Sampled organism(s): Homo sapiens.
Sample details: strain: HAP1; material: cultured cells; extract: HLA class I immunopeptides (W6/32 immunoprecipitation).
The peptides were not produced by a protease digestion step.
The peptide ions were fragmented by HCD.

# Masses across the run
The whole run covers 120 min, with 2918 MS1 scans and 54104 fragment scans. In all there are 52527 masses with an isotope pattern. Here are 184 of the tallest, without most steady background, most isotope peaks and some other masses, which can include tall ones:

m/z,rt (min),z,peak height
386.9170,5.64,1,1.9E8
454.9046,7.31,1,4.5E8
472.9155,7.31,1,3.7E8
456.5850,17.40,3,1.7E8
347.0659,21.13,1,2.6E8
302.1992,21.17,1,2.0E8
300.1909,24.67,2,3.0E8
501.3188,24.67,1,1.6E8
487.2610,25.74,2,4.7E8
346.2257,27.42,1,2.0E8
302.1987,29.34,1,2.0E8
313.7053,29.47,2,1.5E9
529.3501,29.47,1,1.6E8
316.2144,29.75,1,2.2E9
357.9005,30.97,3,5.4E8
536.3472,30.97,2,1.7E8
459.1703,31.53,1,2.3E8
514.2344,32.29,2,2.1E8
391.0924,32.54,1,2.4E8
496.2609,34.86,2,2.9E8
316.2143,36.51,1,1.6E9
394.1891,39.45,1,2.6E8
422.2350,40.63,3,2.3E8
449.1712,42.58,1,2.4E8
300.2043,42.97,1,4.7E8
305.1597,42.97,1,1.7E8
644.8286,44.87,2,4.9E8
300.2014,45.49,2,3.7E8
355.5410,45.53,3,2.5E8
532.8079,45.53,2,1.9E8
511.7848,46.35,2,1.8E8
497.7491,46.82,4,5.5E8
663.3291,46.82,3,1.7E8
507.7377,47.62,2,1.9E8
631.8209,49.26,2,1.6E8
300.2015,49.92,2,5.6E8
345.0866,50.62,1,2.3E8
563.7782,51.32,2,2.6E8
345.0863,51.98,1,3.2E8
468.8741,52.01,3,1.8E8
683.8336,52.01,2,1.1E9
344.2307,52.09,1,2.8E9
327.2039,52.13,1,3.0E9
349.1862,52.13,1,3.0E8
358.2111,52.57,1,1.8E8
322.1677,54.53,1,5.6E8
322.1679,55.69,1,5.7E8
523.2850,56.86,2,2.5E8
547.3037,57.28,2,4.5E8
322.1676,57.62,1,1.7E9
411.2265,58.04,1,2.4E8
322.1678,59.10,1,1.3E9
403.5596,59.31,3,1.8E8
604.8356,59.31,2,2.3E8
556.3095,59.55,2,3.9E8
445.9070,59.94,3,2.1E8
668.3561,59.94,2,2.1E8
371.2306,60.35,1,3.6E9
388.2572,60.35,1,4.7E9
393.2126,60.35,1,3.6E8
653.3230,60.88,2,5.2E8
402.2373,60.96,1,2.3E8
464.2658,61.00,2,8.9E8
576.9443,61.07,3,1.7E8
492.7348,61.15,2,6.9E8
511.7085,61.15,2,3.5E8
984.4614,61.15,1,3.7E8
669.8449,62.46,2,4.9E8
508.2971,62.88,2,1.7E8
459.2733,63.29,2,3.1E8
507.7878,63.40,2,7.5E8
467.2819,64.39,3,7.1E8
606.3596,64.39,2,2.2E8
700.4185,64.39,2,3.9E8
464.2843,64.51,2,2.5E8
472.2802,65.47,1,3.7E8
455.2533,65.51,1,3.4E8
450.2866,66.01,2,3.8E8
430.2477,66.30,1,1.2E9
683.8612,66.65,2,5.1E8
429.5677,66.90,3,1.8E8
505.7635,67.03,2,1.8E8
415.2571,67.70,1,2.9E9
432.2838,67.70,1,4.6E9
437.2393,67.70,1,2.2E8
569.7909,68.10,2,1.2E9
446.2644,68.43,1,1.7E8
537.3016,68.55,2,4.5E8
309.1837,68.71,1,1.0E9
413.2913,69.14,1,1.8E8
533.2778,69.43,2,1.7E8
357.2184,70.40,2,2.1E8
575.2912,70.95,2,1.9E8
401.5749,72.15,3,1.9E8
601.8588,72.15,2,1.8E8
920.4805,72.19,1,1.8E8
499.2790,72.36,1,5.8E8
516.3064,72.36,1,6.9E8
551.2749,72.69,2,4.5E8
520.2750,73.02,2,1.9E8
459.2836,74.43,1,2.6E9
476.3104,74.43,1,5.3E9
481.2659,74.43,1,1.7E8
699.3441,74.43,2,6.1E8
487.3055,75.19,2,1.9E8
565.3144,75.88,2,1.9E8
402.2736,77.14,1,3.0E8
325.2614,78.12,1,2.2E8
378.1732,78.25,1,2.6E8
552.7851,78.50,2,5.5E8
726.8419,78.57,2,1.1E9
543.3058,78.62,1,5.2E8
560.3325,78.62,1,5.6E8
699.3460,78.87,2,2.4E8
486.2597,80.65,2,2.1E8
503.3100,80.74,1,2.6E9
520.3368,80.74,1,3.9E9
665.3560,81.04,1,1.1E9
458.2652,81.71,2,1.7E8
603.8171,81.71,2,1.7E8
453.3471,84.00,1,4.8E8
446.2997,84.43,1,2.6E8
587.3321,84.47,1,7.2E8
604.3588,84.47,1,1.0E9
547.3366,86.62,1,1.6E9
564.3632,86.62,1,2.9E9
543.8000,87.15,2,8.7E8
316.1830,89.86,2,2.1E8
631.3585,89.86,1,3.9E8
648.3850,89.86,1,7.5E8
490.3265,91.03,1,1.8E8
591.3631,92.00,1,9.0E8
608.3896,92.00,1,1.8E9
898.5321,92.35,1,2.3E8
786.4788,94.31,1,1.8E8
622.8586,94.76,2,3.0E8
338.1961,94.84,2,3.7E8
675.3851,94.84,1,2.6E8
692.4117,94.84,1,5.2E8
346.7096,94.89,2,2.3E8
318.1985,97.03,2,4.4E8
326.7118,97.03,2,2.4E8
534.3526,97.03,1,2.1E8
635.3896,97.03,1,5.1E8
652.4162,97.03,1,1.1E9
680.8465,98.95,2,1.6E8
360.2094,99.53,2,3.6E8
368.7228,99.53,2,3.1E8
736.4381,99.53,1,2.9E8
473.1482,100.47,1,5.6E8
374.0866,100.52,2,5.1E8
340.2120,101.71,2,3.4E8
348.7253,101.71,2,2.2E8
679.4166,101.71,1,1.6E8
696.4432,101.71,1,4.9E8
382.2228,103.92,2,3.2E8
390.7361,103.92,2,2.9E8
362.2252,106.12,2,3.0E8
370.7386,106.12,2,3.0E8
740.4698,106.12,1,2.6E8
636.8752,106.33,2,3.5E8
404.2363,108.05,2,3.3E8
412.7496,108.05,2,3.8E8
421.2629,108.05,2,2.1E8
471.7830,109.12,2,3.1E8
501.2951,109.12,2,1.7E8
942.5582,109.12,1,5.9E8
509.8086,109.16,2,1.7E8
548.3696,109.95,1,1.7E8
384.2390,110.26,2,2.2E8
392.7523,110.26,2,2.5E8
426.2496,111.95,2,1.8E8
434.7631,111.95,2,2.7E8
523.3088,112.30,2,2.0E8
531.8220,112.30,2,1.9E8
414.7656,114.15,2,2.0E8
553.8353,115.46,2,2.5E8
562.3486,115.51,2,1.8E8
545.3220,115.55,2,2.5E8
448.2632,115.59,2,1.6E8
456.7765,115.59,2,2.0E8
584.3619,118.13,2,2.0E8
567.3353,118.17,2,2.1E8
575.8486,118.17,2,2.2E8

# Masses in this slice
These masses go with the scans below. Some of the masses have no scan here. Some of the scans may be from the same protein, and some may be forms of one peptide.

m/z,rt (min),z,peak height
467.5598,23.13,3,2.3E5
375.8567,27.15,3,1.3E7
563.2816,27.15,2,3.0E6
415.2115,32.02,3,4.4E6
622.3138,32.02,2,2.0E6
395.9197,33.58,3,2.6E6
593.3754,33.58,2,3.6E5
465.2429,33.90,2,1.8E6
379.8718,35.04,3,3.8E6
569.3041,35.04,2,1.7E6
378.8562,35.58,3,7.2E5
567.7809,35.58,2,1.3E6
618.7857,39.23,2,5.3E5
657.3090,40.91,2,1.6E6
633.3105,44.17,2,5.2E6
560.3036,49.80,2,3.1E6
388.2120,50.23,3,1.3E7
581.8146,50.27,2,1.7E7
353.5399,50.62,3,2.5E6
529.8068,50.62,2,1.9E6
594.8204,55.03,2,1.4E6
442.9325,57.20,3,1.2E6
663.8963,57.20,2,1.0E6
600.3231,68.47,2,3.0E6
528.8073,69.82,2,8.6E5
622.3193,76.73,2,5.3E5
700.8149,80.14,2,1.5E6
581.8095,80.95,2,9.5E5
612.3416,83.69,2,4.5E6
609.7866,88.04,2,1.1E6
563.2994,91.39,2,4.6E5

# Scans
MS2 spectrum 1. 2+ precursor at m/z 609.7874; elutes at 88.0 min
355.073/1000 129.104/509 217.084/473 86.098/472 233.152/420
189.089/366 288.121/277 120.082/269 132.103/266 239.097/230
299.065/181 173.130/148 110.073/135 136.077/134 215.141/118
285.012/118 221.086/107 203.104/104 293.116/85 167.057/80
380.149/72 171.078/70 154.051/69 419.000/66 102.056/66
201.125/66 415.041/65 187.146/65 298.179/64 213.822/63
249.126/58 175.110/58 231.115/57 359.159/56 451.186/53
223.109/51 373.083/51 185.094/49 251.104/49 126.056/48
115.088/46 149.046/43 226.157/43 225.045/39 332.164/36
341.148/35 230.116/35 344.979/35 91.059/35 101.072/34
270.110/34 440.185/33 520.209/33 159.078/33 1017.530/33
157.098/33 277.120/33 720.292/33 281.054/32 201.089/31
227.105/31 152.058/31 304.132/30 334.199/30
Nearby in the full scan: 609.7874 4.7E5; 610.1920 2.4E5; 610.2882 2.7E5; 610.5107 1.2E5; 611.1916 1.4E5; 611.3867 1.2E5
Labelled peaks: 132.10 (y1 +L) | 233.15 (y2 +T) | 334.20 (y3 +T) | 217.08 (b2 +SE) | 288.12 (b3 +A) | 359.16 (b4 +A) | 215.14 (y2-H2O) | 270.11 (b3-H2O) | 341.15 (b4-H2O) | 720.29 (b7-H2O) | 189.09 (a2) | 230.12 (int. AAS) | 380.15 (int. SYE) | 440.19 (int. YEF) | 451.19 (int. ASYE) | 86.10 (Imm-L/I) | 102.06 (Imm-E) | 120.08 (Imm-F) | 136.08 (Imm-Y)
Match: SEAASYEFTTL, confident
From: Developmentally-regulated GTP-binding protein 2 (DRG2, P55039)

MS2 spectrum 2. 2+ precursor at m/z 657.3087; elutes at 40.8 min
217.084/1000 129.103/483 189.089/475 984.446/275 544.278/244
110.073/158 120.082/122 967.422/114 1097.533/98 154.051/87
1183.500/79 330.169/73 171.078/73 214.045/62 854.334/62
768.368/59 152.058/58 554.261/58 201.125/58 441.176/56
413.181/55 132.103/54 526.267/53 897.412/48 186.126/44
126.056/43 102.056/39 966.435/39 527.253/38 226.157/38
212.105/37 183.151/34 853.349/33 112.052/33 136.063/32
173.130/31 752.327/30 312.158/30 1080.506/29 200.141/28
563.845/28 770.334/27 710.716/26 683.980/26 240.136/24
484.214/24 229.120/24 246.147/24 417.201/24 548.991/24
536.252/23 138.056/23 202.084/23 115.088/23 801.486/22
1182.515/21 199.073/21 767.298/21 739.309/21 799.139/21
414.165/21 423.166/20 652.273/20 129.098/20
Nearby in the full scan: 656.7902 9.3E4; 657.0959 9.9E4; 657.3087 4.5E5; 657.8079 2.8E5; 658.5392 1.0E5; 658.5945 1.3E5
Labelled peaks: 132.10 (y1 +L) | 246.15 (y2 +N) | 544.28 (y5 +PNS) | 768.37 (y7 +SH) | 897.41 (y8 +E) | 984.45 (y9 +S) | 1097.53 (y10 +I) | 217.08 (b2 +SE) | 330.17 (b3 +I) | 417.20 (b4 +S) | 770.33 (b7 +ESH) | 1182.52 (b11) | 229.12 (y2-NH3) | 526.27 (y5-H2O) | 527.25 (y5-NH3) | 966.44 (y9-H2O) | 967.42 (y9-NH3) | 484.21 (y9-NH3++) | 1080.51 (y10-NH3) | 199.07 (b2-H2O) | 312.16 (b3-H2O) | 752.33 (b7-H2O) | 189.09 (a2) | 173.13 (int. IS-CO) | 201.13 (int. IS) | 202.08 (int. NS) | 212.11 (int. PN) | 413.18 (int. PNSN) | 441.18 (int. SESH) | 102.06 (Imm-E) | 110.07 (Imm-H)
Match: SEISESHPNSNL, confident
From: AP-2 complex subunit beta (AP2B1, P63010)

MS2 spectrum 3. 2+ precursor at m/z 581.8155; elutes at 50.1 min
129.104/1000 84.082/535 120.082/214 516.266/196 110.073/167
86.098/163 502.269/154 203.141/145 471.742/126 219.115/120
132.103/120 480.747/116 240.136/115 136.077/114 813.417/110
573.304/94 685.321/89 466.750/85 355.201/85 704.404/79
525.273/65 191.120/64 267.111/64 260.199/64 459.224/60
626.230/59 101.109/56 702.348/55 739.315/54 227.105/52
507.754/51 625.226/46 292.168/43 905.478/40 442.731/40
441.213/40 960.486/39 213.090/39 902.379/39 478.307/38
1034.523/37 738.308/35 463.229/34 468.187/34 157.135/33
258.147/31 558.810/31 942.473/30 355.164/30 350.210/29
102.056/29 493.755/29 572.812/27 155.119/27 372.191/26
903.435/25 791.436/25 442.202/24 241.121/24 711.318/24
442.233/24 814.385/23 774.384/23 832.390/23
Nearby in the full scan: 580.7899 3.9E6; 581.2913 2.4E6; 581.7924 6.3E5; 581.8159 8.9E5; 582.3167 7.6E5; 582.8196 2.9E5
Labelled peaks: 132.10 (y1 +L) | 203.14 (y2 +A) | 350.21 (y3 +F) | 478.31 (y4 +K) | 704.40 (y6 +PE) | 791.44 (y7 +S) | 905.48 (y8 +N) | 1034.52 (y9 +E) | 258.15 (b2 +KE) | 372.19 (b3 +N) | 459.22 (b4 +S) | 685.32 (b6 +PE) | 813.42 (b7 +K) | 960.49 (b8 +F) | 480.75 (b8++) | 516.27 (b9++ +A) | 240.14 (b2-H2O) | 241.12 (b2-NH3) | 355.16 (b3-NH3) | 441.21 (b4-H2O) | 942.47 (b8-H2O) | 471.74 (b8-H2O++) | 507.75 (b9-NH3++) | 101.11 (a1) | 572.81 (p-H2O++) | 573.30 (p-NH3++) | 355.20 (int. PEK) | 442.23 (int. SPEK) | 502.27 (int. PEKF) | 84.08 (Imm-K-NH3) | 86.10 (Imm-L/I) | 102.06 (Imm-E) | 120.08 (Imm-F)
Match: KENSPEKFAL, confident
From: SWI/SNF-related matrix-associated actin-dependent regulator of chromatin subfamily B member 1 (SMARCB1, Q12824)

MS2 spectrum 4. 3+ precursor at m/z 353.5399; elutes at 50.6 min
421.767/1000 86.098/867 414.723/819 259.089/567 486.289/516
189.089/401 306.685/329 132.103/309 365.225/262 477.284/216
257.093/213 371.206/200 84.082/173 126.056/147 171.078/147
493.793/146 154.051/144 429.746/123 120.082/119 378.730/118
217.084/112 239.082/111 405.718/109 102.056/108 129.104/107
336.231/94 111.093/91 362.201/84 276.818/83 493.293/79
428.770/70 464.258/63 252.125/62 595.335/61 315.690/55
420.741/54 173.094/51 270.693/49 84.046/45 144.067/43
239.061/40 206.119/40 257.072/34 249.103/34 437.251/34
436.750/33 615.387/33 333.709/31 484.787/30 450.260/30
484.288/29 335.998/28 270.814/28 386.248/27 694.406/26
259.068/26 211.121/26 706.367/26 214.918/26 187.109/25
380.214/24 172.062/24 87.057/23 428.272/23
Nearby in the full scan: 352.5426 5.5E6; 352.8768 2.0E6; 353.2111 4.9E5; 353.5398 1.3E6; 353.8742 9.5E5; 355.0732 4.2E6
Labelled peaks: 132.10 (y1 +L) | 615.39 (y5) | 386.25 (y6++ +R) | 421.77 (y7++ +A) | 486.29 (y8++ +E) | 217.08 (b2 +SE) | 414.72 (b7++) | 464.26 (b8++ +V) | 484.29 (y4-H2O) | 477.28 (y8-H2O++) | 405.72 (b7-H2O++) | 189.09 (a2) | 371.21 (int. RDV) | 84.05 (Imm-E-H2O) | 86.10 (Imm-L/I) | 102.06 (Imm-E)
Match: SEARLRDVL, confident
From: Zinc finger CCCH-type antiviral protein 1-like (ZC3HAV1L, Q96H79)

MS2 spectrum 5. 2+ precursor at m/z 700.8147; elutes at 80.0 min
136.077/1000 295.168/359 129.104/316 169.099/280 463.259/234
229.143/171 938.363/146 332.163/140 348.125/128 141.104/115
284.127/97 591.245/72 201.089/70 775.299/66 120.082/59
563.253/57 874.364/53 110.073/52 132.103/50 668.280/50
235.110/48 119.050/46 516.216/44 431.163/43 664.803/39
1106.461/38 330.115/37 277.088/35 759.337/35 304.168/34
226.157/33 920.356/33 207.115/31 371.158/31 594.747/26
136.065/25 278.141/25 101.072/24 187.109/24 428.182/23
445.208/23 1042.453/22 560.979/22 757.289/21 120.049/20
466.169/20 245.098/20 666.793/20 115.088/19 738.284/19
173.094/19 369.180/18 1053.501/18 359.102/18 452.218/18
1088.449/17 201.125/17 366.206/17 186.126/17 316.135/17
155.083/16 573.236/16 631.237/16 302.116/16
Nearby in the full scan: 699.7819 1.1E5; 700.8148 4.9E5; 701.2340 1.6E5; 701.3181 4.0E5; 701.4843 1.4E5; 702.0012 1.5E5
Labelled peaks: 132.10 (y1 +L) | 295.17 (y2 +Y) | 366.21 (y3 +A) | 463.26 (y4 +P) | 1053.50 (y10) | 201.09 (b2 +AE) | 348.13 (b3 +M[+15.9949]) | 516.22 (b5 +PA) | 775.30 (b8 +DSG) | 938.36 (b9 +Y) | 1106.46 (b11 +PA) | 284.13 (b3-CH4SO) | 330.12 (b3-H2O) | 452.22 (b5-CH4SO) | 757.29 (b8-H2O) | 874.36 (b9-CH4SO) | 920.36 (b9-H2O) | 1042.45 (b11-CH4SO) | 1088.45 (b11-H2O) | 173.09 (a2) | 141.10 (int. PA-CO) | 169.10 (int. PA) | 207.12 (int. AY-CO) | 235.11 (int. AY) | 245.10 (int. M[+15.9949]P) | 277.09 (int. EM[+15.9949]) | 316.14 (int. M[+15.9949]PA) | 332.16 (int. YPA) | 371.16 (int. PADS) | 428.18 (int. PADSG) | 431.16 (int. M[+15.9949]PAD) | 591.25 (int. PADSGY) | 136.08 (Imm-Y)
Match: AEM[+15.9949]PADSGYPAYL, confident
From: V-type proton ATPase catalytic subunit A (ATP6V1A, P38606)

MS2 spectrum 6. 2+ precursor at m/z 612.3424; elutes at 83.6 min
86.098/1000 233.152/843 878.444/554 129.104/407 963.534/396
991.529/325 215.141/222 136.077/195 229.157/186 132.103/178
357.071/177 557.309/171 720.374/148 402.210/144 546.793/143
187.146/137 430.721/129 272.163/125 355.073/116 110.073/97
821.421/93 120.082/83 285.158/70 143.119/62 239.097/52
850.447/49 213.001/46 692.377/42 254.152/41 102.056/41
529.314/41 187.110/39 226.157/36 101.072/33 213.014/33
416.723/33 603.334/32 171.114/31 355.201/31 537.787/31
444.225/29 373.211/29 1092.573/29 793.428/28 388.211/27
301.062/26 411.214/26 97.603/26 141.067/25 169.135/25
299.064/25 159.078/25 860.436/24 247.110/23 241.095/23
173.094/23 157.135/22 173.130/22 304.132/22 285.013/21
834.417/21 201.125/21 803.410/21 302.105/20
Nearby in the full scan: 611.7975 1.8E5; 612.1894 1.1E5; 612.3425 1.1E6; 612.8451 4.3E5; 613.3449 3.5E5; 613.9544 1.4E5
Labelled peaks: 132.10 (y1 +L) | 233.15 (y2 +T) | 444.23 (b4) | 557.31 (b5 +I) | 720.37 (b6 +Y) | 821.42 (b7 +T) | 411.21 (b7++) | 878.44 (b8 +G) | 991.53 (b9 +I) | 1092.57 (b10 +T) | 546.79 (b10++) | 215.14 (y2-H2O) | 803.41 (b7-H2O) | 402.21 (b7-H2O++) | 860.44 (b8-H2O) | 430.72 (b8-H2O++) | 537.79 (b10-H2O++) | 529.31 (a5) | 692.38 (a6) | 793.43 (a7) | 850.45 (a8) | 963.53 (a9) | 603.33 (p-H2O++) | 141.07 (int. AS-H2O) | 143.12 (int. GI-CO) | 159.08 (int. AS) | 171.11 (int. GI) | 173.13 (int. SI-CO) | 201.13 (int. SI) | 254.15 (int. ASI-H2O) | 272.16 (int. ASI) | 373.21 (int. TGIT) | 86.10 (Imm-L/I) | 102.06 (Imm-E) | 136.08 (Imm-Y)
Match: REASIYTGITL, confident
From: V-type proton ATPase catalytic subunit A (ATP6V1A, P38606)

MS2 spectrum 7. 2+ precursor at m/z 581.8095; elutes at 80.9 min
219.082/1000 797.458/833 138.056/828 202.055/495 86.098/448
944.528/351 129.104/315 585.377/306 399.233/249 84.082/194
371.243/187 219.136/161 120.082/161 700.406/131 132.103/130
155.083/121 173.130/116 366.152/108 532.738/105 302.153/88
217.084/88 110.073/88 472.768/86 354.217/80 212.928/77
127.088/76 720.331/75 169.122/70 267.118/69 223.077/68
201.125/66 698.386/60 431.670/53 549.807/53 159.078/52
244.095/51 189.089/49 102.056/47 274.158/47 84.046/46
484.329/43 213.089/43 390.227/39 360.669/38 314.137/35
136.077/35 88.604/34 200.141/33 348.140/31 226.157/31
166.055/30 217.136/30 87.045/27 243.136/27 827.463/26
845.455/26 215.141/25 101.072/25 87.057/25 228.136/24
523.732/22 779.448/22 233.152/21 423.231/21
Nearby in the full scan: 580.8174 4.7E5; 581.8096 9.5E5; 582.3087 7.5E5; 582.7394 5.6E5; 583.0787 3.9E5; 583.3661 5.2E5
Labelled peaks: 371.24 (y3 +PRV) | 484.33 (y4 +I) | 585.38 (y5 +T) | 700.41 (y6 +D) | 797.46 (y7 +P) | 399.23 (y7++) | 944.53 (y8 +F) | 472.77 (y8++) | 219.08 (b2 +AM[+15.9949]) | 366.15 (b3 +F) | 354.22 (y3-NH3) | 779.45 (y7-H2O) | 390.23 (y7-H2O++) | 155.08 (b2-CH4SO) | 302.15 (b3-CH4SO) | 348.14 (b3-H2O) | 549.81 (p-CH4SO++) | 189.09 (int. DT-CO) | 213.09 (int. PD) | 215.14 (int. TI) | 217.08 (int. DT) | 314.14 (int. PDT) | 86.10 (Imm-L/I) | 120.08 (Imm-F)
Match: AM[+15.9949]FPDTIPRV, fairly confident
From: Ephrin type-A receptor 6 (EPHA6, Q9UF33)

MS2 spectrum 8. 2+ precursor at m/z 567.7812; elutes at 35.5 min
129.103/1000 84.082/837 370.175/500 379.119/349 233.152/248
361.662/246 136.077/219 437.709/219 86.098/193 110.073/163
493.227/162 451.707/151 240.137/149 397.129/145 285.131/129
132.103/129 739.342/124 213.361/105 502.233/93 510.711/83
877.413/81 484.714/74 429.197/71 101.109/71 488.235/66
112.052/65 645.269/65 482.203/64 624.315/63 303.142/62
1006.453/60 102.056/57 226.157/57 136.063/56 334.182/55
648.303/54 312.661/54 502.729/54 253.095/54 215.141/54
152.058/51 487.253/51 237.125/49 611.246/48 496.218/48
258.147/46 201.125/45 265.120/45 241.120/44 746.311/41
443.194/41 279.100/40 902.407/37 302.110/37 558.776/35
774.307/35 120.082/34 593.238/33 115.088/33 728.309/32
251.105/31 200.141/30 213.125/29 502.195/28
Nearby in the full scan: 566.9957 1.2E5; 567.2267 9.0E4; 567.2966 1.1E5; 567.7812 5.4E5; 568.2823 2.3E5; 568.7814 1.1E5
Labelled peaks: 132.10 (y1 +L) | 233.15 (y2 +T) | 648.30 (y5 +HDY) | 877.41 (y8 +SAA) | 1006.45 (y9 +E) | 258.15 (b2 +KE) | 487.25 (b5 +SAA) | 624.32 (b6 +H) | 312.66 (b6++) | 739.34 (b7 +D) | 370.18 (b7++) | 902.41 (b8 +Y) | 451.71 (b8++) | 502.23 (b9++ +T) | 215.14 (y2-H2O) | 493.23 (y4-H2O) | 240.14 (b2-H2O) | 241.12 (b2-NH3) | 361.66 (b7-NH3++) | 443.19 (b8-NH3++) | 101.11 (a1) | 558.78 (p-H2O++) | 237.13 (int. YT-CO) | 251.11 (int. DY-CO) | 253.10 (int. HD) | 265.12 (int. YT) | 279.10 (int. DY) | 84.08 (Imm-K-NH3) | 86.10 (Imm-L/I) | 102.06 (Imm-E) | 110.07 (Imm-H) | 136.08 (Imm-Y) | 502.73 (b9++ isotope)
Match: KESAAHDYTL, confident
From: Tyrosine-protein phosphatase non-receptor type 11 (PTPN11, Q06124)

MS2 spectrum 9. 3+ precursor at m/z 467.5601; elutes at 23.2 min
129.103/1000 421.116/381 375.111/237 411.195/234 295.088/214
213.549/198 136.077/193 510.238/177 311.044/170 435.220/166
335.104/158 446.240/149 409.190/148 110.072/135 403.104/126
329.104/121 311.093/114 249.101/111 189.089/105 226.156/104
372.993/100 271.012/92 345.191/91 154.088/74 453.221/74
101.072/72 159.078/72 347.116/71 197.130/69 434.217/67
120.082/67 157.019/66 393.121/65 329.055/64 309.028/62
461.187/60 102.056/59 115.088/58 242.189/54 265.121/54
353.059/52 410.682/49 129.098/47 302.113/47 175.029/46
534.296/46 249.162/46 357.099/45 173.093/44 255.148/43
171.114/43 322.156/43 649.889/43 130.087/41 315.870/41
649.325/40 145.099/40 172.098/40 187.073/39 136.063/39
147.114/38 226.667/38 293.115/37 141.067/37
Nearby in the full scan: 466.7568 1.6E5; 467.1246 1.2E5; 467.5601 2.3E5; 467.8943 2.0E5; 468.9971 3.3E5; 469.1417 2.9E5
Labelled peaks: 322.16 (y2 +RM[+15.9949]) | 409.19 (y3 +S) | 510.24 (y4 +T) | 242.19 (b2 +KL) | 534.30 (b4 +YE) | 649.33 (b5 +D) | 345.19 (y3-CH4SO) | 446.24 (y4-CH4SO) | 101.07 (Imm-Q) | 102.06 (Imm-E) | 136.08 (Imm-Y)
Match: KLYEDNQTSRM[+15.9949], fairly confident
From: Guanine nucleotide-binding protein G(z) subunit alpha (GNAZ, P19086)

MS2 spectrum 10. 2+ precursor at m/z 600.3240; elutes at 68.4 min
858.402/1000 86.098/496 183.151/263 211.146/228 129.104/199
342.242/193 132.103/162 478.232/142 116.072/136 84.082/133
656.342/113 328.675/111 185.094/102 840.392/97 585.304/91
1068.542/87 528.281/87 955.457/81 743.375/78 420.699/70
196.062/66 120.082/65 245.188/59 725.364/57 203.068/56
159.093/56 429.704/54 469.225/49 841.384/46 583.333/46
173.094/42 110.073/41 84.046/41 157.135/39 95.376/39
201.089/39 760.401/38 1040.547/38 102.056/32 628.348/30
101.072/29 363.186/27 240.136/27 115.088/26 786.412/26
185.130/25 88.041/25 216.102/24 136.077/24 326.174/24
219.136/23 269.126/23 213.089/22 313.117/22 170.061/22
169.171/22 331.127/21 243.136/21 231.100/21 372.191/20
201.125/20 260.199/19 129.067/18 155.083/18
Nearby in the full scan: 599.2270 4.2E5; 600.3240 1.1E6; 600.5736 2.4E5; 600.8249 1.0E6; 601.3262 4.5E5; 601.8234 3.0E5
Labelled peaks: 132.10 (y1 +L) | 245.19 (y2 +L) | 342.24 (y3 +P) | 528.28 (b4) | 585.30 (b5 +G) | 656.34 (b6 +A) | 328.68 (b6++) | 743.38 (b7 +S) | 372.19 (b7++) | 858.40 (b8 +D) | 429.70 (b8++) | 955.46 (b9 +P) | 478.23 (b9++) | 1068.54 (b10 +L) | 269.13 (b2-NH3) | 725.36 (b7-H2O) | 363.19 (b7-H2O++) | 840.39 (b8-H2O) | 841.38 (b8-NH3) | 420.70 (b8-H2O++) | 469.23 (b9-H2O++) | 628.35 (a6) | 1040.55 (a10) | 101.07 (int. GA-CO) | 129.07 (int. GA) | 183.15 (int. PL-CO) | 185.09 (int. DP-CO) | 203.07 (int. SD) | 211.15 (int. PL) | 213.09 (int. DP) | 216.10 (int. GAS) | 243.14 (int. EL) | 326.17 (int. DPL) | 331.13 (int. GASD) | 84.05 (Imm-E-H2O) | 86.10 (Imm-L/I) | 88.04 (Imm-D) | 102.06 (Imm-E)
Match: RELEGASDPLL, confident
From: Ubinuclein-1 (UBN1, Q9NPG3)

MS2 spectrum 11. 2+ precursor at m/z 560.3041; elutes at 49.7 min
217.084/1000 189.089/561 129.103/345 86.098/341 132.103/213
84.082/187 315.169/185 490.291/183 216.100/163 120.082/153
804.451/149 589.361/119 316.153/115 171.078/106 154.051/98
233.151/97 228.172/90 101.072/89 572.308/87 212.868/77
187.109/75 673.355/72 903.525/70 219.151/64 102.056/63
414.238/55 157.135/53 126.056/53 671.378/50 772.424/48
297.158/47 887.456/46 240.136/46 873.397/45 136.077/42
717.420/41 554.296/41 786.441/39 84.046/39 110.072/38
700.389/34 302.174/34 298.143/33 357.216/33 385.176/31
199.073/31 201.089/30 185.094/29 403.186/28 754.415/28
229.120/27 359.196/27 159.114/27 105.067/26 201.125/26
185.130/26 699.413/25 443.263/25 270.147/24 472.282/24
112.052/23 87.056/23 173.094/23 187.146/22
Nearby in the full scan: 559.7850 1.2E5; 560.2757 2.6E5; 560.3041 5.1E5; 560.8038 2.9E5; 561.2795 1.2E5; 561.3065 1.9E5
Labelled peaks: 132.10 (y1 +L) | 233.15 (y2 +T) | 490.29 (y4 +KE) | 589.36 (y5 +V) | 717.42 (y6 +Q) | 804.45 (y7 +S) | 903.53 (y8 +V) | 217.08 (b2 +SE) | 316.15 (b3 +V) | 403.19 (b4 +S) | 887.46 (b8) | 472.28 (y4-H2O) | 699.41 (y6-H2O) | 700.39 (y6-NH3) | 786.44 (y7-H2O) | 443.26 (y8-H2O++) | 199.07 (b2-H2O) | 298.14 (b3-H2O) | 385.18 (b4-H2O) | 189.09 (a2) | 159.11 (int. VS-CO) | 187.11 (int. VS) | 201.13 (int. EV-CO) | 216.10 (int. SQ) | 228.17 (int. VK) | 229.12 (int. EV) | 297.16 (int. VSQ-H2O) | 315.17 (int. VSQ) | 357.22 (int. VKE) | 359.20 (int. KET) | 414.24 (int. VSQV) | 84.05 (Imm-E-H2O) | 84.08 (Imm-K-NH3) | 86.10 (Imm-L/I) | 101.07 (Imm-Q) | 102.06 (Imm-E)
Match: SEVSQVKETL, confident
From: CAP-Gly domain-containing linker protein 1 (CLIP1, P30622)

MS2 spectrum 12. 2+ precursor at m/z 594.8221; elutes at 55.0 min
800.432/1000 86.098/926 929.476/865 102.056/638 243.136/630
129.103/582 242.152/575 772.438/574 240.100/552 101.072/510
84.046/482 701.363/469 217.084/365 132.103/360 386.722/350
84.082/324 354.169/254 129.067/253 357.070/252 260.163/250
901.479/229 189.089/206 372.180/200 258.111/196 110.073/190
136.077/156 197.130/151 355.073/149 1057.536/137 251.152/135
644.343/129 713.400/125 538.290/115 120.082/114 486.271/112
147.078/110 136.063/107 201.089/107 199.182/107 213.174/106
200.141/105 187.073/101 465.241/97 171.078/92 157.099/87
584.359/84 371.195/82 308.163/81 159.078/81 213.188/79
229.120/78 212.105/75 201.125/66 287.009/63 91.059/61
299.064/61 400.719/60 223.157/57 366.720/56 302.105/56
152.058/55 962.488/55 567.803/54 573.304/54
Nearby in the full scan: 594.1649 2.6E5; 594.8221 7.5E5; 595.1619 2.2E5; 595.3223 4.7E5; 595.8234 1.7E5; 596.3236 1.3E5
Labelled peaks: 132.10 (y1 +L) | 260.16 (y2 +Q) | 217.08 (b2 +SE) | 486.27 (b4 +LR) | 573.30 (b5 +S) | 644.34 (b6 +A) | 701.36 (b7 +G) | 800.43 (b8 +V) | 400.72 (b8++) | 929.48 (b9 +E) | 465.24 (b9++) | 1057.54 (b10 +Q) | 242.15 (y2-H2O) | 243.14 (y2-NH3) | 371.20 (y3-H2O) | 372.18 (y3-NH3) | 189.09 (a2) | 772.44 (a8) | 901.48 (a9) | 129.07 (int. AG) | 129.10 (int. GV-CO) | 157.10 (int. GV) | 159.08 (int. SA) | 201.13 (int. VE-CO) | 229.12 (int. VE) | 240.10 (int. EQ-H2O) | 258.11 (int. EQ) | 84.05 (Imm-E-H2O) | 86.10 (Imm-L/I) | 101.07 (Imm-Q) | 102.06 (Imm-E)
Match: SELRSAGVEQL, confident
From: Protein FAM50A (FAM50A, Q14320)

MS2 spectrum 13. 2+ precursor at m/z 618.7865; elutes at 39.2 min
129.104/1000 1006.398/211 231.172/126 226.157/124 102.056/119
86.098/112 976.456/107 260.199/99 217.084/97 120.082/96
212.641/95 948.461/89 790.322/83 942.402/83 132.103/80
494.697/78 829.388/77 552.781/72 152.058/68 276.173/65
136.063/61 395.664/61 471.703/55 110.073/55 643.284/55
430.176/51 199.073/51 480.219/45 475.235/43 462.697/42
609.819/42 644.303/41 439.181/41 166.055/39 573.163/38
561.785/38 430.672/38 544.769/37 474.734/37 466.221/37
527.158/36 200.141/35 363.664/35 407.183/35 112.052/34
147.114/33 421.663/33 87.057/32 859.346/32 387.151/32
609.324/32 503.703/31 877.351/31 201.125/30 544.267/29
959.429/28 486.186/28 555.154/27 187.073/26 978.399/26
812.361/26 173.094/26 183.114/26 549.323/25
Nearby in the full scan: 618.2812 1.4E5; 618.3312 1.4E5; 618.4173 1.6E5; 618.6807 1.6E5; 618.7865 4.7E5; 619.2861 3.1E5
Labelled peaks: 132.10 (y1 +L) | 231.17 (y2 +V) | 187.07 (b2 +GE) | 643.28 (b6) | 790.32 (b7 +M[+15.9949]) | 395.66 (b7++) | 877.35 (b8 +S) | 439.18 (b8++) | 1006.40 (b9 +E) | 503.70 (b9++) | 387.15 (b7-NH3++) | 859.35 (b8-H2O) | 430.18 (b8-H2O++) | 430.67 (b8-NH3++) | 942.40 (b9-CH4SO) | 494.70 (b9-H2O++) | 978.40 (a9) | 86.10 (Imm-L/I) | 87.06 (Imm-N) | 102.06 (Imm-E)
Match: GERGNEM[+15.9949]SEVL, confident
From: V-type proton ATPase catalytic subunit A (ATP6V1A, P38606)

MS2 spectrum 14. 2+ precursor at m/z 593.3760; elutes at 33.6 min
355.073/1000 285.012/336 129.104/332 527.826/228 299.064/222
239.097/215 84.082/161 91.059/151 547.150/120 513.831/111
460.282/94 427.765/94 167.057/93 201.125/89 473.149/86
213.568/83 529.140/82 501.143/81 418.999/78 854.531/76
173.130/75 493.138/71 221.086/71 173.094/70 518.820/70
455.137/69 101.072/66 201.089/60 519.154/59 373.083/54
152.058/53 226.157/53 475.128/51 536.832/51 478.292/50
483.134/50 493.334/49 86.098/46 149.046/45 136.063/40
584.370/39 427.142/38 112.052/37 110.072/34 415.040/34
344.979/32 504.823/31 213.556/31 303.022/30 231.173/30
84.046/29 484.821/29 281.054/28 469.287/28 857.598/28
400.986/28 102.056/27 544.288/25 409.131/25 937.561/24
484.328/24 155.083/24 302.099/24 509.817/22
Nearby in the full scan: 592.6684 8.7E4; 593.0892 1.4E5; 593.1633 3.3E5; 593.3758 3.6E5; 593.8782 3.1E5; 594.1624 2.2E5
Labelled peaks: 231.17 (y2 +VL) | 857.60 (y7) | 493.33 (y8++ +Q) | 201.09 (b2 +AE) | 854.53 (b7) | 427.77 (b7++) | 478.29 (b8++ +T) | 527.83 (b9++ +V) | 484.33 (y8-H2O++) | 484.82 (y8-NH3++) | 937.56 (b8-H2O) | 469.29 (b8-H2O++) | 518.82 (b9-H2O++) | 173.09 (a2) | 584.37 (p-H2O++) | 84.05 (Imm-E-H2O) | 84.08 (Imm-K-NH3) | 86.10 (Imm-L/I) | 101.07 (Imm-Q) | 102.06 (Imm-E)
Match: AEQKRLKTVL, confident
From: Caprin-1 (CAPRIN1, Q14444)

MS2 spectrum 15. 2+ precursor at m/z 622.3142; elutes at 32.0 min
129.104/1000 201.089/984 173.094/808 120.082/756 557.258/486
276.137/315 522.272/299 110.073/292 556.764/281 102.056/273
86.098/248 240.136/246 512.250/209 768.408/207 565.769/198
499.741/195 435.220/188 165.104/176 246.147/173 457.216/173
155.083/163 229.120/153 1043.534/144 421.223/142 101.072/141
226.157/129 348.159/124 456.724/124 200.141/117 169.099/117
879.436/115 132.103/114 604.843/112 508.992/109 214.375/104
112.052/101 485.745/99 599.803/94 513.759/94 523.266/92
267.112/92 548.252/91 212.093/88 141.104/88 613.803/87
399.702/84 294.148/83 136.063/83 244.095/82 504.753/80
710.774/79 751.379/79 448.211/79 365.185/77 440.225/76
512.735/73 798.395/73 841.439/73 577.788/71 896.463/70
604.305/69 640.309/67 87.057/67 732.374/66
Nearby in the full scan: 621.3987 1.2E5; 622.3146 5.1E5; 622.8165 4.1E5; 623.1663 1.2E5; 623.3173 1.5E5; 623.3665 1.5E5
Labelled peaks: 132.10 (y1 +L) | 246.15 (y2 +N) | 512.25 (y4 +HE) | 640.31 (y5 +Q) | 768.41 (y6 +K) | 896.46 (y7 +Q) | 1043.53 (y8 +F) | 522.27 (y8++) | 201.09 (b2 +AE) | 348.16 (b3 +F) | 732.37 (b6 +QKQ) | 435.22 (b7++ +H) | 499.74 (b8++ +E) | 556.76 (b9++ +N) | 229.12 (y2-NH3) | 751.38 (y6-NH3) | 879.44 (y7-NH3) | 440.23 (y7-NH3++) | 513.76 (y8-NH3++) | 577.79 (y9-H2O++) | 294.15 (b5-NH3++) | 548.25 (b9-NH3++) | 173.09 (a2) | 613.80 (p-NH3++) | 244.10 (int. EN) | 267.11 (int. HE) | 276.14 (int. FQ) | 523.27 (int. KQHE) | 86.10 (Imm-L/I) | 87.06 (Imm-N) | 101.07 (Imm-Q) | 102.06 (Imm-E) | 110.07 (Imm-H) | 120.08 (Imm-F)
Match: AEFQKQHENL, confident
From: Histone deacetylase 9 (HDAC9, Q9UKV0)

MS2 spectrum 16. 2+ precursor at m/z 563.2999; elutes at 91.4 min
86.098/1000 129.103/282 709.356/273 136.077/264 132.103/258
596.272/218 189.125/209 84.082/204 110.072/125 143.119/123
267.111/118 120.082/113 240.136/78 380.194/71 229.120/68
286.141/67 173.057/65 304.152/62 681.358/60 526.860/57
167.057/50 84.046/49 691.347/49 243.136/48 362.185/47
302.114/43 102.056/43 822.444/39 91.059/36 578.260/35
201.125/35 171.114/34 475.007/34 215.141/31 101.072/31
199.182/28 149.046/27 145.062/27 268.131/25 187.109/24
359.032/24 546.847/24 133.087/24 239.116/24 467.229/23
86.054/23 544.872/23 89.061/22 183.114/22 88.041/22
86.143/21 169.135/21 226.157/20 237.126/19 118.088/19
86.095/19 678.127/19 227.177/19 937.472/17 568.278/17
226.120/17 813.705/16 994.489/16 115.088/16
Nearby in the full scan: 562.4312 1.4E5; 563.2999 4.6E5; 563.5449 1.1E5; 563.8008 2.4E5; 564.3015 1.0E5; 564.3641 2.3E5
Labelled peaks: 132.10 (y1 +L) | 189.13 (y2 +G) | 304.15 (y3 +D) | 267.11 (b2 +HE) | 380.19 (b3 +I) | 467.23 (b4 +S) | 596.27 (b5 +E) | 709.36 (b6 +I) | 822.44 (b7 +I) | 937.47 (b8 +D) | 994.49 (b9 +G) | 171.11 (y2-H2O) | 286.14 (y3-H2O) | 362.19 (b3-H2O) | 578.26 (b5-H2O) | 691.35 (b6-H2O) | 239.12 (a2) | 568.28 (a5) | 681.36 (a6) | 145.06 (int. DG-CO) | 173.06 (int. DG) | 183.11 (int. IS-H2O) | 199.18 (int. II-CO) | 201.13 (int. IS) | 215.14 (int. EI-CO) | 227.18 (int. II) | 229.12 (int. ID) | 243.14 (int. EI) | 84.05 (Imm-E-H2O) | 86.10 (Imm-L/I) | 88.04 (Imm-D) | 102.06 (Imm-E) | 110.07 (Imm-H)
Match: HEISEIIDGL, confident
From: Nuclear receptor corepressor 1 (NCOR1, O75376)

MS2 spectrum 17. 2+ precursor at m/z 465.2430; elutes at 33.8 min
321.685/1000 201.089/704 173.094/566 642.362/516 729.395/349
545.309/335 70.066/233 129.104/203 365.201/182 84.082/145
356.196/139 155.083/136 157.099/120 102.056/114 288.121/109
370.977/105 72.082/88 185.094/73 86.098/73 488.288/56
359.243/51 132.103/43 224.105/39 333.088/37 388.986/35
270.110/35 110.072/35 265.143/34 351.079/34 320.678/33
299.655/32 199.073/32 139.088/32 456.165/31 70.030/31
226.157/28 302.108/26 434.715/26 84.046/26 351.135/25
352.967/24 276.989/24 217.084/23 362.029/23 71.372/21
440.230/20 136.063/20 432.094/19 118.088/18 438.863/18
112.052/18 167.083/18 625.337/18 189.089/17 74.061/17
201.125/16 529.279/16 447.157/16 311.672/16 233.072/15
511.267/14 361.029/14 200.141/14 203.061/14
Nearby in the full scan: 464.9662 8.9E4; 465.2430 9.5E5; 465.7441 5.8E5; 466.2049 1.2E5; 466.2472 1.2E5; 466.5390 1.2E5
Labelled peaks: 132.10 (y1 +L) | 488.29 (y4 +REA) | 642.36 (y6 +GP) | 321.69 (y6++) | 729.40 (y7 +S) | 365.20 (y7++) | 201.09 (b2 +EA) | 288.12 (b3 +S) | 299.66 (b6++ +GPR) | 625.34 (y6-NH3) | 356.20 (y7-H2O++) | 270.11 (b3-H2O) | 102.06 (a1) | 173.09 (a2) | 155.08 (int. GP) | 440.23 (int. GPRE) | 70.07 (Imm-P) | 84.05 (Imm-E-H2O) | 86.10 (Imm-L/I)
Match: EASGPREAL, doubtful / EASPGREAL, doubtful
From: Zinc finger protein with KRAB and SCAN domains 5 (ZKSCAN5, Q9Y2L8), if the peptide is right

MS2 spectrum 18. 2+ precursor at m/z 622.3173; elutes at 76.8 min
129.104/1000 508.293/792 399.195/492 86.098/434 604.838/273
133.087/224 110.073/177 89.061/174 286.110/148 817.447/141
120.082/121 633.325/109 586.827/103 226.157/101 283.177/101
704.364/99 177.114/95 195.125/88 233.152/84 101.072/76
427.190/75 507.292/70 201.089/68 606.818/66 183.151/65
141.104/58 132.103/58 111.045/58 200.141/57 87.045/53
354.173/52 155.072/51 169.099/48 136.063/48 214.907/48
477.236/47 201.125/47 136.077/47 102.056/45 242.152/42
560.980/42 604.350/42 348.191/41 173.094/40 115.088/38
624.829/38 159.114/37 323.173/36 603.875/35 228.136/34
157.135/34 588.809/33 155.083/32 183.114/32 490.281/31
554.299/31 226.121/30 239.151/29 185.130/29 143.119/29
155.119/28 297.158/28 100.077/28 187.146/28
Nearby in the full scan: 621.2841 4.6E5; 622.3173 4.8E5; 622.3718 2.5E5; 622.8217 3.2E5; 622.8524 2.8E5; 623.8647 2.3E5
Labelled peaks: none
Match: no peptide assigned

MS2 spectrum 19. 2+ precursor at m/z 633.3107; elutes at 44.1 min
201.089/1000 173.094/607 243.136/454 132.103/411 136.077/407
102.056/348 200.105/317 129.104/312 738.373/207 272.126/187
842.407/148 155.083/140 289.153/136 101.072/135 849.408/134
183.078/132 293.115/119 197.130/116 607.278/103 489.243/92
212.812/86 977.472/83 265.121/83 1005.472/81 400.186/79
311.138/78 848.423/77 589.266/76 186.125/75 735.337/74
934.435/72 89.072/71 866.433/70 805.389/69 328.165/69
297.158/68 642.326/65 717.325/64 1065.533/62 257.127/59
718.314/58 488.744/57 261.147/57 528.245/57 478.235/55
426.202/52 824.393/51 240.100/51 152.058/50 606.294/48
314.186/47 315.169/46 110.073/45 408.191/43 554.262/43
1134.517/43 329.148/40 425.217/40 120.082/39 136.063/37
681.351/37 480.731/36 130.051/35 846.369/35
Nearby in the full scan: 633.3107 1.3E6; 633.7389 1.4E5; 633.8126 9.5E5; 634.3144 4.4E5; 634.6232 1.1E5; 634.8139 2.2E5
Labelled peaks: 132.10 (y1 +L) | 261.15 (y2 +E) | 681.35 (y5 +KEY) | 738.37 (y6 +G) | 866.43 (y7 +Q) | 1065.53 (y9 +AQ) | 201.09 (b2 +AE) | 272.13 (b3 +A) | 400.19 (b4 +Q) | 528.25 (b5 +Q) | 842.41 (b8 +GKE) | 1005.47 (b9 +Y) | 1134.52 (b10 +E) | 243.14 (y2-H2O) | 848.42 (y7-H2O) | 849.41 (y7-NH3) | 977.47 (y8-NH3) | 488.74 (y8-H2O++) | 183.08 (b2-H2O) | 824.39 (b8-H2O) | 173.09 (a2) | 186.13 (int. GK) | 200.11 (int. AQ) | 257.13 (int. QQ) | 265.12 (int. EY-CO) | 293.12 (int. EY) | 297.16 (int. GKE-H2O) | 311.14 (int. EAQ-H2O) | 314.19 (int. QGK) | 315.17 (int. GKE) | 328.17 (int. AQQ) | 329.15 (int. EAQ) | 478.24 (int. GKEY) | 101.07 (Imm-Q) | 102.06 (Imm-E) | 136.08 (Imm-Y)
Match: AEAQQGKEYEL, confident
From: GH3 domain-containing protein (GHDC, Q8N2G8)

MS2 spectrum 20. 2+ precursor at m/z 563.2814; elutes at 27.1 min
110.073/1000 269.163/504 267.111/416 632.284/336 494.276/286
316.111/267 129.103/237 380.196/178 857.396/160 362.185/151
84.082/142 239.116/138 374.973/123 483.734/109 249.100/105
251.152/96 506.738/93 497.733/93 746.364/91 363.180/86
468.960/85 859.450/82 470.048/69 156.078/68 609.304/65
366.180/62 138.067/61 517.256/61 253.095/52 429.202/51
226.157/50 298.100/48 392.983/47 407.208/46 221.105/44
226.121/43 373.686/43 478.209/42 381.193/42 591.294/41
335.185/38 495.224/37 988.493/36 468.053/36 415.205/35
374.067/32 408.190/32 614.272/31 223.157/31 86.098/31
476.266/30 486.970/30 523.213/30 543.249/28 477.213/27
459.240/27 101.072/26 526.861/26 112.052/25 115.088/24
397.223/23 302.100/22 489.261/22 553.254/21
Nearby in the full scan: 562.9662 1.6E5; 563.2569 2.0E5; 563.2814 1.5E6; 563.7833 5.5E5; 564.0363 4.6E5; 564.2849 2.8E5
Labelled peaks: 269.16 (y2 +HL) | 397.22 (y3 +Q) | 494.28 (y4 +P) | 609.30 (y5 +D) | 746.36 (y6 +H) | 373.69 (y6++) | 859.45 (y7 +I) | 988.49 (y8 +E) | 267.11 (b2 +HE) | 380.20 (b3 +I) | 517.26 (b4 +H) | 632.28 (b5 +D) | 857.40 (b7 +PQ) | 429.20 (b7++) | 497.73 (b8++ +H) | 251.15 (y2-H2O) | 476.27 (y4-H2O) | 591.29 (y5-H2O) | 249.10 (b2-H2O) | 362.19 (b3-H2O) | 614.27 (b5-H2O) | 239.12 (a2) | 489.26 (a4) | 226.12 (int. PQ) | 253.10 (int. HD) | 363.18 (int. PQH) | 366.18 (int. IHD) | 478.21 (int. HDPQ) | 495.22 (int. EIHD) | 86.10 (Imm-L/I) | 101.07 (Imm-Q) | 110.07 (Imm-H) | 381.19 (b3 isotope)
Match: HEIHDPQHL, confident
From: Zinc finger protein 644 (ZNF644, Q9H582)

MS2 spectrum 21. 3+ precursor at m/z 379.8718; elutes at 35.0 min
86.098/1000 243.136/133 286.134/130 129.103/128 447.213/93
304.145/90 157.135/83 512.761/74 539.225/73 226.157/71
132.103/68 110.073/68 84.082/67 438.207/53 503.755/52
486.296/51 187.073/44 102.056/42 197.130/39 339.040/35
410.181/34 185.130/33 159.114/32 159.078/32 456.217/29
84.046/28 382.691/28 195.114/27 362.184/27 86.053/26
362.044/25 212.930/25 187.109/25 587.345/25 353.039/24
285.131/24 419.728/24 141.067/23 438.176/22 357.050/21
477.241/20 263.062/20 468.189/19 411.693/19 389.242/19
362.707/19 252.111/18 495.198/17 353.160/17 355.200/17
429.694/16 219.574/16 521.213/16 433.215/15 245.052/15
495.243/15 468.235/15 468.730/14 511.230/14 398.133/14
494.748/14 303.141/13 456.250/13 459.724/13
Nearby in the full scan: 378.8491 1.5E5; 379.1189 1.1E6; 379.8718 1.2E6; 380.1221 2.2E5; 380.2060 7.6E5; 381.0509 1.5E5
Labelled peaks: 132.10 (y1 +L) | 389.24 (y3 +KE) | 486.30 (y4 +P) | 587.35 (y5 +T) | 362.71 (y6++ +H) | 419.73 (y7++ +N) | 477.24 (y8++ +D) | 512.76 (y9++ +A) | 185.13 (b2 +IA) | 503.76 (b9++) | 243.14 (y2-H2O) | 468.24 (y8-H2O++) | 468.73 (y8-NH3++) | 494.75 (b9-H2O++) | 495.24 (b9-NH3++) | 157.14 (a2) | 159.08 (int. AD-CO) | 187.07 (int. AD) | 226.16 (int. PK) | 252.11 (int. NH) | 353.16 (int. NHT) | 355.20 (int. PKE) | 438.18 (int. ADNH) | 456.25 (int. TPKE) | 468.19 (int. DNHT) | 84.05 (Imm-E-H2O) | 84.08 (Imm-K-NH3) | 86.10 (Imm-L/I) | 102.06 (Imm-E) | 110.07 (Imm-H)
Match: IADNHTPKEL, confident
From: Small ubiquitin-related modifier 1 (SUMO1, P63165)

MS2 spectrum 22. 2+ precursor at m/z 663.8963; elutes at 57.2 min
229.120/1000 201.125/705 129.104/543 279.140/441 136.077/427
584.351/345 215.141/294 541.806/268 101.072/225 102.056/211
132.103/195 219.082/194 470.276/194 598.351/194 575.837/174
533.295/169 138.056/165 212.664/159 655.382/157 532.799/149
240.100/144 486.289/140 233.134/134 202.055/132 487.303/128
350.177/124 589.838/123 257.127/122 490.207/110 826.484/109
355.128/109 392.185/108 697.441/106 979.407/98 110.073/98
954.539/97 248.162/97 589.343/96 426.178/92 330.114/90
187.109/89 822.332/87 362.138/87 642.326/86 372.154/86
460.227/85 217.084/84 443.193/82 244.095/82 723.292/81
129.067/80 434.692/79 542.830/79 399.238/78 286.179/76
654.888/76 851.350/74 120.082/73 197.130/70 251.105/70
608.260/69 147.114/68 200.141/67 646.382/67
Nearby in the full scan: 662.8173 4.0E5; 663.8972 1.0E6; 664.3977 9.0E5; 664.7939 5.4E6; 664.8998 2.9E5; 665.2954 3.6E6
Labelled peaks: 132.10 (y1 +L) | 399.24 (b3 +REI) | 470.28 (b4 +A) | 697.44 (b6 +KV) | 826.48 (b7 +E) | 954.54 (b8 +Q) | 541.81 (b9++ +Q) | 532.80 (b9-H2O++) | 533.30 (b9-NH3++) | 589.34 (b10-H2O++) | 589.84 (b10-NH3++) | 654.89 (p-H2O++) | 655.38 (p-NH3++) | 101.07 (Imm-Q) | 102.06 (Imm-E)
Match: REIAKVEQQIL, confident
From: Nuclear receptor corepressor 1 (NCOR1, O75376) (or a close relative)
Another precursor seems to contribute: VEYSEDQQAM[+15.9949]L/2 at m/z 664.79, with 229.12 (b2) | 279.14 (y2) | 350.18 (y3) | 392.19 (b3) | 608.26 (b5) | 723.29 (b6) | 851.35 (b7) | 979.41 (b8)

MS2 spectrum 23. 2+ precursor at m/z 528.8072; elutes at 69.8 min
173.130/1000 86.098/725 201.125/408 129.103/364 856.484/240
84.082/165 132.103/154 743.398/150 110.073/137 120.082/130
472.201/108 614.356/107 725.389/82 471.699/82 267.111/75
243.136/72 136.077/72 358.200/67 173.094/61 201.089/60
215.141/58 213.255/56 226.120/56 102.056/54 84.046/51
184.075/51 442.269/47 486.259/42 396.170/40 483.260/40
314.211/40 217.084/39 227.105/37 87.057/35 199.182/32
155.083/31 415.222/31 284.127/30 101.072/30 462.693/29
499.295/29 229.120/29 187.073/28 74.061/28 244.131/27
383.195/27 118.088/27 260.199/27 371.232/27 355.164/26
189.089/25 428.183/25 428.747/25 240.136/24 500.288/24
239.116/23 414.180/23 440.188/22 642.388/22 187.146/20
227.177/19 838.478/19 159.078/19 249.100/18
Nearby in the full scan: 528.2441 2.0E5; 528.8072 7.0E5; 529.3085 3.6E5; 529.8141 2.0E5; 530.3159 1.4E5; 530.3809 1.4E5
Labelled peaks: 132.10 (y1 +L) | 358.20 (y3 +PE) | 415.22 (y4 +G) | 486.26 (y5 +A) | 614.36 (y6 +K) | 743.40 (y7 +E) | 856.48 (y8 +L) | 428.75 (y8++) | 201.13 (b2 +SL) | 314.21 (b3 +L) | 642.39 (b6 +EKA) | 243.14 (y2-H2O) | 725.39 (y7-H2O) | 838.48 (y8-H2O) | 173.13 (a2) | 155.08 (int. GP) | 199.18 (int. LL-CO) | 226.12 (int. AGP) | 227.11 (int. PE) | 227.18 (int. LL) | 284.13 (int. GPE) | 355.16 (int. AGPE) | 371.23 (int. LEK) | 442.27 (int. LEKA) | 84.05 (Imm-E-H2O) | 84.08 (Imm-K-NH3) | 86.10 (Imm-L/I) | 102.06 (Imm-E)
Match: SLLEKAGPEL, confident
From: Protein mono-ADP-ribosyltransferase PARP14 (PARP14, Q460N5)

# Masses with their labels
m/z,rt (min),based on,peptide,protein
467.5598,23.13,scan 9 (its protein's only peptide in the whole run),KLYEDNQTSRM[+15.9949],GNAZ (rests on one peptide)
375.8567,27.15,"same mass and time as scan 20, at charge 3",HEIHDPQHL,ZNF644
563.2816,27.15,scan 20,HEIHDPQHL,ZNF644
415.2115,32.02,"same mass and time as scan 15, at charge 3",AEFQKQHENL,HDAC9
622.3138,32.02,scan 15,AEFQKQHENL,HDAC9
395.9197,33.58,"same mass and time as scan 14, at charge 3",AEQKRLKTVL,CAPRIN1
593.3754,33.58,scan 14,AEQKRLKTVL,CAPRIN1
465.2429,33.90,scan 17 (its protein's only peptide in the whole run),EASGPREAL (only a guess),"ZKSCAN5, if the peptide is right (rests on one peptide)"
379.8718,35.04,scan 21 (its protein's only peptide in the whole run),IADNHTPKEL,SUMO1 (rests on one peptide)
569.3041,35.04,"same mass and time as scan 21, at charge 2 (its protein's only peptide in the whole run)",IADNHTPKEL,SUMO1 (rests on one peptide)
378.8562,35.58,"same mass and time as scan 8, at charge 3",KESAAHDYTL,PTPN11
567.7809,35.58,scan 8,KESAAHDYTL,PTPN11
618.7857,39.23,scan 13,GERGNEM[+15.9949]SEVL,ATP6V1A
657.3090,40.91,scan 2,SEISESHPNSNL,AP2B1
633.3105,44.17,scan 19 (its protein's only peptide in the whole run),AEAQQGKEYEL,GHDC (rests on one peptide)
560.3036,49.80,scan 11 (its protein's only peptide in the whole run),SEVSQVKETL,CLIP1 (rests on one peptide)
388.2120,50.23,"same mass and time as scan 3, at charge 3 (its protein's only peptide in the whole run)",KENSPEKFAL,SMARCB1 (rests on one peptide)
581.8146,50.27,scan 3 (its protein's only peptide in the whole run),KENSPEKFAL,SMARCB1 (rests on one peptide)
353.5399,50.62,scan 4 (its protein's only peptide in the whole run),SEARLRDVL,ZC3HAV1L (rests on one peptide)
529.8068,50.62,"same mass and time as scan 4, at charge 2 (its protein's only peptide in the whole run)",SEARLRDVL,ZC3HAV1L (rests on one peptide)
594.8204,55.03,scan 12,SELRSAGVEQL,FAM50A
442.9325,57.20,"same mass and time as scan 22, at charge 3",REIAKVEQQIL,NCOR1 (or a close relative)
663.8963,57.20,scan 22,REIAKVEQQIL,NCOR1 (or a close relative)
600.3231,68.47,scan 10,RELEGASDPLL,UBN1
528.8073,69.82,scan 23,SLLEKAGPEL,PARP14
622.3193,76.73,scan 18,unlabelled,-
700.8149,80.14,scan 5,AEM[+15.9949]PADSGYPAYL,ATP6V1A
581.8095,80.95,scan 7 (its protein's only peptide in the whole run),AM[+15.9949]FPDTIPRV,EPHA6 (rests on one peptide)
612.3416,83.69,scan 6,REASIYTGITL,ATP6V1A
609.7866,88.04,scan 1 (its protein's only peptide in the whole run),SEAASYEFTTL,DRG2 (rests on one peptide)
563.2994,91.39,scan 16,HEISEIIDGL,NCOR1

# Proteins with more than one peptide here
- Scans 5, 6 and 13: 3 peptides of V-type proton ATPase catalytic subunit A (ATP6V1A, P38606). These scans cover residues 278-288, 323-333 and 366-378 of its 617 residues.
- Scans 16 and 22: 2 peptides of Nuclear receptor corepressor 1 (NCOR1, O75376). These scans cover residues 190-200 and 378-387 of its 2440 residues. 1 of the peptides could also come from a close relative.